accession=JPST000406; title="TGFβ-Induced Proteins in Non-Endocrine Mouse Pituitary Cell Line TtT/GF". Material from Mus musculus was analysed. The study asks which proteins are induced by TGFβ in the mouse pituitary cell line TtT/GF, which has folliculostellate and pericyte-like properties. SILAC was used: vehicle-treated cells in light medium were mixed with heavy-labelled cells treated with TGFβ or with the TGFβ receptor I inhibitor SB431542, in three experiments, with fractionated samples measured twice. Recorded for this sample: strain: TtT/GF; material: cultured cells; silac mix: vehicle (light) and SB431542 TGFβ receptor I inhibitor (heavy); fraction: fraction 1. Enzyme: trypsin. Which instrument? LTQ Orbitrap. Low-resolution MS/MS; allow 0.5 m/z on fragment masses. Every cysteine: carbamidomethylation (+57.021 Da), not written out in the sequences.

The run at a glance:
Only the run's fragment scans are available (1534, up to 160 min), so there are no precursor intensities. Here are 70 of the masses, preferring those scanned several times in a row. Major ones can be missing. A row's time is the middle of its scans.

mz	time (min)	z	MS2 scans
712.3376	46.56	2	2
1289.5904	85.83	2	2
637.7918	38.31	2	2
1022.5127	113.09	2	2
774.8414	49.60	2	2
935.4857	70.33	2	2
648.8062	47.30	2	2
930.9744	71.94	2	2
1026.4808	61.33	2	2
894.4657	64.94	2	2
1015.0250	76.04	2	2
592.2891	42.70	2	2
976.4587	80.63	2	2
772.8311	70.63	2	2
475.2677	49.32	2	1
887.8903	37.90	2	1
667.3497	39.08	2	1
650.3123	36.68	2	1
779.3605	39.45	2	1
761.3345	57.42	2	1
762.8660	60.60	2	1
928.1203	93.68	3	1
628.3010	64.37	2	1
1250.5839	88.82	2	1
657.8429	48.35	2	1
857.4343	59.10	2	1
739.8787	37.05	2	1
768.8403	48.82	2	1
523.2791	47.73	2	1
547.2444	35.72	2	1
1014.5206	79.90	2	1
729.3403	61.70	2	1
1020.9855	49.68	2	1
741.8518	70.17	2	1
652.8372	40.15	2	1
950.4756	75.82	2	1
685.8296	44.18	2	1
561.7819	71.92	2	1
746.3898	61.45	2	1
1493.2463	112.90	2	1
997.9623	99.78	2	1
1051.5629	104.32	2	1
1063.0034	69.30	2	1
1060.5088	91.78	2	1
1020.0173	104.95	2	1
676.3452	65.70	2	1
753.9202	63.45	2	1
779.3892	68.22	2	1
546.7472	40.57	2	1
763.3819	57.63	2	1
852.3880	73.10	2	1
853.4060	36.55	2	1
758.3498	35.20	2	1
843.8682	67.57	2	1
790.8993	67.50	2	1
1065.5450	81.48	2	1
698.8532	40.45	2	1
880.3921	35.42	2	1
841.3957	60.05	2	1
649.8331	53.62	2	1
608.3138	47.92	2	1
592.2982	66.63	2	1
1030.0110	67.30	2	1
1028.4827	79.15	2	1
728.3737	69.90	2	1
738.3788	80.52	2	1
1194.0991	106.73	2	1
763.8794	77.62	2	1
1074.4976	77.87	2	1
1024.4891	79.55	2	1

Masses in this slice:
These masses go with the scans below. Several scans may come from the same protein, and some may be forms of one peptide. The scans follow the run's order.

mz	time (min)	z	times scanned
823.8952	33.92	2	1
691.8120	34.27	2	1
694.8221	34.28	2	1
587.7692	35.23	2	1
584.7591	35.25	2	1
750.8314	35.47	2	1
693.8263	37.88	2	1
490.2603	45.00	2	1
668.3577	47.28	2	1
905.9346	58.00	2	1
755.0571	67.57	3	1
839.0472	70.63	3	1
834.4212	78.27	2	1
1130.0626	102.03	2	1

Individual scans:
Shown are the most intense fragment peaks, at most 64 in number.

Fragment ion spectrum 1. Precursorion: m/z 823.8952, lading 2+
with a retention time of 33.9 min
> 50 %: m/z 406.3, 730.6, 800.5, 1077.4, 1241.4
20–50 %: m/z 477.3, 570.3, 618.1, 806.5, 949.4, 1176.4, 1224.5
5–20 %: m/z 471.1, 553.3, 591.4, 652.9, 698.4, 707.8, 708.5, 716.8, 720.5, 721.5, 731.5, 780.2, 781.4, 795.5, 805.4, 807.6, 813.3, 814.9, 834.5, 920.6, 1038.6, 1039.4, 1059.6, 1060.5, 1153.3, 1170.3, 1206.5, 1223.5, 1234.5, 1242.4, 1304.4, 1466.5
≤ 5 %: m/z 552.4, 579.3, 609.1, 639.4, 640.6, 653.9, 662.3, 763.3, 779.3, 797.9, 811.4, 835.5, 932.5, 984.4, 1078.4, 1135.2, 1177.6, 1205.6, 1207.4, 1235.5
What each peak is: 406.3 = y3 | 477.3 = y4 | 591.4 = y5 | 720.5 = y6 | 834.5 = y7 | 949.4 = y8 | 1077.4 = y9 | 1176.4 = y10 | 652.9 = y11++ | 716.8 = y12++ | 471.1 = b4 | 570.3 = b5 | 698.4 = b6 | 813.3 = b7 | 1170.3 = b10 | 1241.4 = b11 | 1466.5 = b13 | 932.5 = y8-NH3 | 1059.6 = y9-H2O | 1060.5 = y9-NH3 | 707.8 = y12-H2O++ | 552.4 = b5-H2O | 553.3 = b5-NH3 | 795.5 = b7-H2O | 1038.6 = b9-H2O | 1223.5 = b11-H2O | 1224.5 = b11-NH3 | 814.9 = p-H2O++ | 835.5 = y7 M+1 | 1078.4 = y9 M+1 | 1242.4 = b11 M+1
Sequence: VDQQVQDNENAPQR(+6.02) (very high)
Source protein: Proliferation marker protein Ki-67 (Mki67, E9PVX6)

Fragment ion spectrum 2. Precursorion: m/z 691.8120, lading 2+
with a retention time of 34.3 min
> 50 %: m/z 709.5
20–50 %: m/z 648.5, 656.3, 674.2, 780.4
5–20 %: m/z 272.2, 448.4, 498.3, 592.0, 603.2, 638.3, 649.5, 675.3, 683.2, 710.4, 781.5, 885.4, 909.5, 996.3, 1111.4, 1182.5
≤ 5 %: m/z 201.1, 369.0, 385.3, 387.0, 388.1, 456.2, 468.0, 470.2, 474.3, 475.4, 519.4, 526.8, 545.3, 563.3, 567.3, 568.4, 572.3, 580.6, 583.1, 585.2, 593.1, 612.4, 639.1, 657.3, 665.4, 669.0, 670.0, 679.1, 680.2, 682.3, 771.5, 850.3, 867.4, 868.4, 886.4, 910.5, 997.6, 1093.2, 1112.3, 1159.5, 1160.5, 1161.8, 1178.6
What each peak is: 272.2 = y2 | 498.3 = y4 | 612.4 = y5 | 709.5 = y6 | 780.4 = y7 | 909.5 = y8 | 996.3 = y9 | 1182.5 = y11 | 592.0 = y11++ | 474.3 = b5 | 603.2 = b6 | 674.2 = b7 | 885.4 = b9 | 1111.4 = b11 | 369.0 = b4-H2O | 456.2 = b5-H2O | 585.2 = b6-H2O | 867.4 = b9-H2O | 656.3 = b7-H2O or y12++ | 475.4 = b5 M+1 | 675.3 = b7 M+1 | 710.4 = y6 M+1 | 781.5 = y7 M+1 | 886.4 = b9 M+1 | 910.5 = y8 M+1 | 1112.3 = b11 M+1
Sequence: AEGESEAPNPEPR (very high)
Source protein: Serine/arginine-rich splicing factor 4 (Srsf4, Q8VE97)

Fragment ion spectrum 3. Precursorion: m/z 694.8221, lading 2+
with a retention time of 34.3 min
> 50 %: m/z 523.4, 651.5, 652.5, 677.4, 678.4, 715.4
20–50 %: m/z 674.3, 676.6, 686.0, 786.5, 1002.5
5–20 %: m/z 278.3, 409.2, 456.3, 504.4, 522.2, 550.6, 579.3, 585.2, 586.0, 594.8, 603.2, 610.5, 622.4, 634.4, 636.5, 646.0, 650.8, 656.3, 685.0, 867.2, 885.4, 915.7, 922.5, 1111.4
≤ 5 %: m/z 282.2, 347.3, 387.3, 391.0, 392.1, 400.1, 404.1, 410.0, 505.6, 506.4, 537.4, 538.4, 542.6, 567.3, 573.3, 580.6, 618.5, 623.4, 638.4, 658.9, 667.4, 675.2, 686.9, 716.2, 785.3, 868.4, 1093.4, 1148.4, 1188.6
Compared with scan 2, this peptide measures about 6.02 Da heavier. Shared peaks include that scan's b6, b7, b9 and b11. Shifted by that mass: that scan's y2 to 278.3, y4 to 504.4, y5 to 618.5, y6 to 715.4, y7 to 786.5.
What each peak is: 278.3 = y2 | 504.4 = y4 | 618.5 = y5 | 715.4 = y6 | 786.5 = y7 | 1002.5 = y9 | 1188.6 = y11 | 594.8 = y11++ | 387.3 = b4 | 603.2 = b6 | 674.3 = b7 | 885.4 = b9 | 1111.4 = b11 | 456.3 = b5-H2O | 585.2 = b6-H2O | 656.3 = b7-H2O | 1093.4 = b11-H2O | 686.0 = p-H2O++ | 505.6 = y4 M+1 | 586.0 = b6-H2O M+1 | 675.2 = b7 M+1 | 716.2 = y6 M+1
Sequence: AEGESEAPNPEPR(+6.02) (very high)
Source protein: Serine/arginine-rich splicing factor 4 (Srsf4, Q8VE97)

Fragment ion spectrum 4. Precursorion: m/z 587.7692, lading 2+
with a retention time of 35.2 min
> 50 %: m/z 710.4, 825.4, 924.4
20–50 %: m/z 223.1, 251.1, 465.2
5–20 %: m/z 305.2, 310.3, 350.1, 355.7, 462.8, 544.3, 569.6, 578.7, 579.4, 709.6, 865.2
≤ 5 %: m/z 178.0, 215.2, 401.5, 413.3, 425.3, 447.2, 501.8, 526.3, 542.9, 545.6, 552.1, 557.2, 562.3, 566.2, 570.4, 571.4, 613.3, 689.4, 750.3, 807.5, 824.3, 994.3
What each peak is: 310.3 = y2 | 613.3 = y5 | 710.4 = y6 | 355.7 = y6++ | 825.4 = y7 | 924.4 = y8 | 462.8 = y8++ | 251.1 = b2 | 350.1 = b3 | 465.2 = b4 | 562.3 = b5 | 750.3 = b7 | 865.2 = b8 | 994.3 = b9 | 223.1 = a2 | 544.3 = y9++ or b5-H2O | 578.7 = p-H2O++
Sequence: SYVDPSTDER(+6.02) (very high)
Source protein: Plectin (Plec, Q9QXS1)

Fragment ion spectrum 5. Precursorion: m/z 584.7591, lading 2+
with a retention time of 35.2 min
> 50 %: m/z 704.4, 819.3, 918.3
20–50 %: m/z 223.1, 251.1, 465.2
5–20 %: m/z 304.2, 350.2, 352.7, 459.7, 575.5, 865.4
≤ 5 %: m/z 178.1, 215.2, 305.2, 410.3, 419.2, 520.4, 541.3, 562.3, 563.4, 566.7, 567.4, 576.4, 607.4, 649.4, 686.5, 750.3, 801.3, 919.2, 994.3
Relative to scan 4, the neutral mass is about 6.02 Da lighter. Shared peaks include that scan's b2, b3, b4, b5, b7 and b8. Shifted by that mass, divided by the ion's charge: scan 4's y2 to 304.2, y5 to 607.4, y6 to 704.4, y6++ to 352.7, y7 to 819.3.
What each peak is: 304.2 = y2 | 419.2 = y3 | 607.4 = y5 | 704.4 = y6 | 352.7 = y6++ | 819.3 = y7 | 918.3 = y8 | 459.7 = y8++ | 541.3 = y9++ | 251.1 = b2 | 350.2 = b3 | 465.2 = b4 | 562.3 = b5 | 649.4 = b6 | 750.3 = b7 | 865.4 = b8 | 223.1 = a2 | 575.5 = p-H2O++ | 919.2 = y8 M+1
Sequence: SYVDPSTDER (very high)
Source protein: Plectin (Plec, Q9QXS1)

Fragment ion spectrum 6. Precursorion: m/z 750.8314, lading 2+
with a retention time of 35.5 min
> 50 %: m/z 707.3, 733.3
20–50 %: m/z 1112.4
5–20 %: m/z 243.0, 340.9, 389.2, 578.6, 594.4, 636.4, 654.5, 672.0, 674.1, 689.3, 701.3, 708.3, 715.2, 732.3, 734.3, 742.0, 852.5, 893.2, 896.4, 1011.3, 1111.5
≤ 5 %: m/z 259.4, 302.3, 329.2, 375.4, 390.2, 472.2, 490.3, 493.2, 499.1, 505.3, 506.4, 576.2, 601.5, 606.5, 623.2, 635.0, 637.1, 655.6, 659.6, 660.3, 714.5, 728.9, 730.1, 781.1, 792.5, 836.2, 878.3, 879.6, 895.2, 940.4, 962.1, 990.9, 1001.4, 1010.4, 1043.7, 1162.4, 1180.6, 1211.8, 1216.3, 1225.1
What each peak is: 896.4 = y8 | 1011.3 = y9 | 1112.4 = y10 | 389.2 = b3 | 490.3 = b4 | 1162.4 = b10 | 636.4 = y6-H2O | 472.2 = b4-H2O | 701.3 = b6-H2O | 742.0 = p-H2O++ | 390.2 = b3 M+1
Sequence: CDITDNQSEVADK(+6.02) (moderate)
Source protein: Nuclear pore complex protein Nup93 (Nup93, Q8BJ71), if the peptide is right

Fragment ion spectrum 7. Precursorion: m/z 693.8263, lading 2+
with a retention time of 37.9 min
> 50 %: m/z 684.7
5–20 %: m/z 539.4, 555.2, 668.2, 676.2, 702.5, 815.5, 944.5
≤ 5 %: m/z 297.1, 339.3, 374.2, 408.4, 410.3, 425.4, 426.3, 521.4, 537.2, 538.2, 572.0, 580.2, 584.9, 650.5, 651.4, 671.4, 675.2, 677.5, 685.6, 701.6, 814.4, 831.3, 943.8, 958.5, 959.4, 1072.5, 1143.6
What each peak is: 410.3 = y4 | 539.4 = y5 | 702.5 = y6 | 815.5 = y7 | 944.5 = y8 | 1072.5 = y9 | 1143.6 = y10 | 426.3 = b4-NH3 | 555.2 = b5-NH3 | 668.2 = b6-NH3 | 831.3 = b7-NH3 | 684.7 = p-H2O++
Sequence: QDAQELYEAGEK(+6.02) (very high)
Source protein: Annexin A4 (Anxa4, P97429)

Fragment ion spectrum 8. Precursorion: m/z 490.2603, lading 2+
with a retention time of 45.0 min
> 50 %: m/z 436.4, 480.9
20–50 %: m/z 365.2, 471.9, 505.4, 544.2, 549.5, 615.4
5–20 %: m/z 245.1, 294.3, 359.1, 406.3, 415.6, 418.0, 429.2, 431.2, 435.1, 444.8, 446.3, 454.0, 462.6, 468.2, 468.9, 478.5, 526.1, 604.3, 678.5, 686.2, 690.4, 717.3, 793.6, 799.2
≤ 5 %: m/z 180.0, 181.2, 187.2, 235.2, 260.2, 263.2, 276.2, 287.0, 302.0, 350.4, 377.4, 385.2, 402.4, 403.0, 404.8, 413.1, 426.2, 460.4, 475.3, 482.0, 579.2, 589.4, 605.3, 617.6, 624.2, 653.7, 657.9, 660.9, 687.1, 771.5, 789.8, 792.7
What each peak is: 181.2 = y1 | 294.3 = y2 | 365.2 = y3 | 436.4 = y4 | 549.5 = y5 | 678.5 = y6 | 793.6 = y7 | 187.2 = b2 | 302.0 = b3 | 431.2 = b4 | 544.2 = b5 | 615.4 = b6 | 686.2 = b7 | 799.2 = b8 | 413.1 = b4-H2O | 526.1 = b5-H2O | 480.9 = p-H2O++
Sequence: ADDELAALR(+6.02) (very high)
Source protein: Nestin (Nes, Q6P5H2)

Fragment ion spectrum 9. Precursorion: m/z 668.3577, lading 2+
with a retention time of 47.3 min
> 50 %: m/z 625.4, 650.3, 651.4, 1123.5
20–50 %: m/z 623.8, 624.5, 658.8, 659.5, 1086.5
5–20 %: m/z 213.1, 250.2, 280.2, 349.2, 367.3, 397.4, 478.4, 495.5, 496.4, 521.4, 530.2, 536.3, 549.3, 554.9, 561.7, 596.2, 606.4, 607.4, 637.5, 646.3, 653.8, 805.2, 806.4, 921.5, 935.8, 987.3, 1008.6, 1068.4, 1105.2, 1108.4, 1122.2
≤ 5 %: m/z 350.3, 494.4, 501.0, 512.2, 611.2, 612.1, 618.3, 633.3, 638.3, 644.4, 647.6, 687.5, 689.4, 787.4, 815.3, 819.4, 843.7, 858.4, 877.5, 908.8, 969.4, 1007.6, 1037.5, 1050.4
What each peak is: 250.2 = y2 | 349.2 = y3 | 478.4 = y4 | 549.3 = y5 | 806.4 = y8 | 921.5 = y9 | 1008.6 = y10 | 1123.5 = y11 | 213.1 = b2 | 530.2 = b5 | 787.4 = b8 | 858.4 = b9 | 1086.5 = b11 | 644.4 = y6-H2O | 512.2 = b5-H2O | 969.4 = b10-H2O | 1068.4 = b11-H2O | 646.3 = a7 | 659.5 = p-H2O++
Sequence: LVDSDGSLAEVPK(+6.02) (very high)
Source protein: Metalloreductase STEAP3 (Steap3, Q8CI59)

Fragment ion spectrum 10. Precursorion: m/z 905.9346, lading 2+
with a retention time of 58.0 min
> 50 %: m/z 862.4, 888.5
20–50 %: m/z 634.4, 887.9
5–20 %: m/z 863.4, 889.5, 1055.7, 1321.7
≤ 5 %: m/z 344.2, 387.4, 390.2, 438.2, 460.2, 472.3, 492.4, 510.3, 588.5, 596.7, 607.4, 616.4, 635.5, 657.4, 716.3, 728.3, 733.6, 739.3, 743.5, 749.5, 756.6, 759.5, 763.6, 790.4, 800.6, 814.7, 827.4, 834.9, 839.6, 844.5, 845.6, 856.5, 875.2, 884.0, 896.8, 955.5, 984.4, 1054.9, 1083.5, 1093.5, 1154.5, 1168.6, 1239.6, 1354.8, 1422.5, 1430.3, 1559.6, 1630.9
What each peak is: 510.3 = y4 | 657.4 = y5 | 856.5 = y7 | 984.4 = y8 | 1055.7 = y9 | 1168.6 = y10 | 1239.6 = y11 | 827.4 = b8 | 955.5 = b9 | 1083.5 = b10 | 1154.5 = b11 | 1559.6 = b14 | 896.8 = p-H2O++
Sequence: AQQEDALAQQAFEEAR(+6.02) (very high)
Source protein: Core-binding factor subunit beta (Cbfb, Q08024)

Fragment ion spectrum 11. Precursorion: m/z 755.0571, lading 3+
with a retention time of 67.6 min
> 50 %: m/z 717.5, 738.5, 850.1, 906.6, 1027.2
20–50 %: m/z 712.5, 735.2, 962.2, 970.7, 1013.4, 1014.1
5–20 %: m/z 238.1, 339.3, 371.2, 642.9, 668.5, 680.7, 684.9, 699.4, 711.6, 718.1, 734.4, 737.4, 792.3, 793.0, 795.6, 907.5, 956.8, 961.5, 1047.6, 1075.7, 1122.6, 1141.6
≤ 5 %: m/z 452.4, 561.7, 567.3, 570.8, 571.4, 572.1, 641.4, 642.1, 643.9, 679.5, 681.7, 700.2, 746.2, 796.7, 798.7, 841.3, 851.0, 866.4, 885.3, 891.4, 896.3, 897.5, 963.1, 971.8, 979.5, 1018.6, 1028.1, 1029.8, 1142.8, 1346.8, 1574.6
What each peak is: 238.1 = y2 | 668.5 = y6 | 896.3 = y8 | 1122.6 = y10 | 642.9 = y11++ | 699.4 = y12++ | 735.2 = y13++ | 792.3 = y14++ | 850.1 = y15++ | 906.6 = y16++ | 970.7 = y17++ | 1027.2 = y18++ | 1075.7 = y19++ | 717.5 = y19+++ | 452.4 = b4 | 795.6 = b7 | 866.4 = b8 | 979.5 = b9 | 1141.6 = b10 | 571.4 = b10++ | 798.7 = b14++ | 1013.4 = b18++ | 897.5 = y16-H2O++ | 711.6 = y19-H2O+++ | 961.5 = y17-H2O++ or b9-H2O
Sequence: LPLQLDDAIR(+6.02)PEVEGEEDGR(+6.02) (very high)
Source protein: Aspartate--tRNA ligase, cytoplasmic (Dars1, Q922B2)

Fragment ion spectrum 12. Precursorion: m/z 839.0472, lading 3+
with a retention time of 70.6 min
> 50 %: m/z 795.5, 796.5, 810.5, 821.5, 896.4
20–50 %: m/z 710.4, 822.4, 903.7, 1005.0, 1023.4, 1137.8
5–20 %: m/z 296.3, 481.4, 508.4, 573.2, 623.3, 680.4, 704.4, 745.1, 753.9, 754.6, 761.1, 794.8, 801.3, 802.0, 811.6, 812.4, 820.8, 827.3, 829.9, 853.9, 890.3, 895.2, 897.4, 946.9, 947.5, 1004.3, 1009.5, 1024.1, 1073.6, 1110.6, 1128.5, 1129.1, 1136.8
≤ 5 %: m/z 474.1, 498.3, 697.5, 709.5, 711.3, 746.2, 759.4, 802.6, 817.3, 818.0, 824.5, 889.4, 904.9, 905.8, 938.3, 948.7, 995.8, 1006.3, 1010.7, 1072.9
What each peak is: 296.3 = y2 | 508.4 = y4 | 623.3 = y5 | 710.4 = y6 | 896.4 = y7 | 1009.5 = y8 | 1023.4 = y17++ | 1137.8 = y19++ | 704.4 = b6 | 697.5 = b12++ | 753.9 = b13++ | 810.5 = b14++ | 903.7 = b15++ | 946.9 = b16++ | 1110.6 = b19++ | 711.3 = y6 M+1 | 897.4 = y7 M+1 | 1010.7 = y8 M+1
Sequence: LQEVPHEGPMCDLLWSDPDDR(+6.02) (very high)
Source protein: Serine/threonine-protein phosphatase 2A catalytic subunit alpha isoform (Ppp2ca, P63330) (or a close relative)

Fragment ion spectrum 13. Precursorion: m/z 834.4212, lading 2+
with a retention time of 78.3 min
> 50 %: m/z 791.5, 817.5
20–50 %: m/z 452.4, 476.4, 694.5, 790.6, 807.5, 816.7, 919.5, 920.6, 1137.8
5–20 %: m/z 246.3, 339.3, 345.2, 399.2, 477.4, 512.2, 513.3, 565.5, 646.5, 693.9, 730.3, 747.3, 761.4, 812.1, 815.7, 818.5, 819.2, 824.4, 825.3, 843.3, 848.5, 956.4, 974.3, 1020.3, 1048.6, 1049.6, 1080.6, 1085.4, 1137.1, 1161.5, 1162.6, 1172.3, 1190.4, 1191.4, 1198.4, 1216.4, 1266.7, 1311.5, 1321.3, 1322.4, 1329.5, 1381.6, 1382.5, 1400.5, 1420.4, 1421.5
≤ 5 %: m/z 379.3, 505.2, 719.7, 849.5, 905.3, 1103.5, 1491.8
What each peak is: 339.3 = y3 | 452.4 = y4 | 565.5 = y5 | 694.5 = y6 | 807.5 = y7 | 920.6 = y8 | 1080.6 = y9 | 1137.8 = y10 | 1266.7 = y11 | 1381.6 = y12 | 974.3 = b10 | 1103.5 = b11 | 1216.4 = b12 | 1329.5 = b13 | 1400.5 = b14 | 790.6 = y7-NH3 | 761.4 = y14-H2O++ | 730.3 = b8-H2O | 843.3 = b9-H2O | 956.4 = b10-H2O | 1085.4 = b11-H2O | 1198.4 = b12-H2O | 825.3 = p-H2O++ | 1382.5 = y12 M+1
Sequence: GAGTDEGCLIEILASR(+6.02) (very high)
Source protein: Annexin A4 (Anxa4, P97429)

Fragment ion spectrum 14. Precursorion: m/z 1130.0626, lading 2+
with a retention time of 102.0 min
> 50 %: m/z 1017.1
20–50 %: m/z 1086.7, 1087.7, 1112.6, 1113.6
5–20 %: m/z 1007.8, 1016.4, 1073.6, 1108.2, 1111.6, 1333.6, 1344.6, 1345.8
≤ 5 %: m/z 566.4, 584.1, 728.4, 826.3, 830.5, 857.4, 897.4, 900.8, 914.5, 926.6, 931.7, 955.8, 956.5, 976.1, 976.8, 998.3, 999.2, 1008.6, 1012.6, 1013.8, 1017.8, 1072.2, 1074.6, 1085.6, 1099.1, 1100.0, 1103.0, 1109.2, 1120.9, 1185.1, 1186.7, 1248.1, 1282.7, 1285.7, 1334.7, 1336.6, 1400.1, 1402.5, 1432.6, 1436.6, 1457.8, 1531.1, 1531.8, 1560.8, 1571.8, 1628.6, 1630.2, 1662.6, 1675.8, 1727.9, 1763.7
What each peak is: 728.4 = y6 | 857.4 = y7 | 956.5 = y8 | 1085.6 = y9 | 1186.7 = y10 | 1333.6 = y11 | 1432.6 = y12 | 1560.8 = y13 | 1017.1 = y17++ | 926.6 = b8 | 1073.6 = b9 | 1531.8 = b13 | 1763.7 = b15 | 566.4 = b5-H2O | 1074.6 = b9 M+1 | 1334.7 = y11 M+1
Sequence: LIPEMDQVFTEVEMTTLEK(+6.02) (very high)
Source protein: Hypoxia up-regulated protein 1 (Hyou1, Q9JKR6)

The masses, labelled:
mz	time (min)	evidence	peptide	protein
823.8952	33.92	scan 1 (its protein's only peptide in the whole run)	VDQQVQDNENAPQR(+6.02)	Mki67 (rests on one peptide)
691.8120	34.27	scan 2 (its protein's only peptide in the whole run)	AEGESEAPNPEPR	Srsf4 (rests on one peptide)
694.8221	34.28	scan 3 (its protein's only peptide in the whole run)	AEGESEAPNPEPR(+6.02)	Srsf4 (rests on one peptide)
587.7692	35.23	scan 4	SYVDPSTDER(+6.02)	Plec
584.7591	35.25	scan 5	SYVDPSTDER	Plec
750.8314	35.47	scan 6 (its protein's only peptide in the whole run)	CDITDNQSEVADK(+6.02) (uncertain)	Nup93, if the peptide is right (rests on one peptide)
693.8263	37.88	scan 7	QDAQELYEAGEK(+6.02)	Anxa4
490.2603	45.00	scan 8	ADDELAALR(+6.02)	Nes
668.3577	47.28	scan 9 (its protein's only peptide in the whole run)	LVDSDGSLAEVPK(+6.02)	Steap3 (rests on one peptide)
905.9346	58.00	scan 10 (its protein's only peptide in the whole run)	AQQEDALAQQAFEEAR(+6.02)	Cbfb (rests on one peptide)
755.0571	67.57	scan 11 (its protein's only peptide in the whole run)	LPLQLDDAIR(+6.02)PEVEGEEDGR(+6.02)	Dars1 (rests on one peptide)
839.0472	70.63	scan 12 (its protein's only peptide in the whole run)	LQEVPHEGPMCDLLWSDPDDR(+6.02)	Ppp2ca (or a close relative) (rests on one peptide)
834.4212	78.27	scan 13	GAGTDEGCLIEILASR(+6.02)	Anxa4
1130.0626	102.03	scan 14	LIPEMDQVFTEVEMTTLEK(+6.02)	Hyou1

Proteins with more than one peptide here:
- Scans 7 and 13: 2 peptides of Annexin A4 (Anxa4, P97429). These scans cover residues 101-116 and 173-184 of its 319 residues.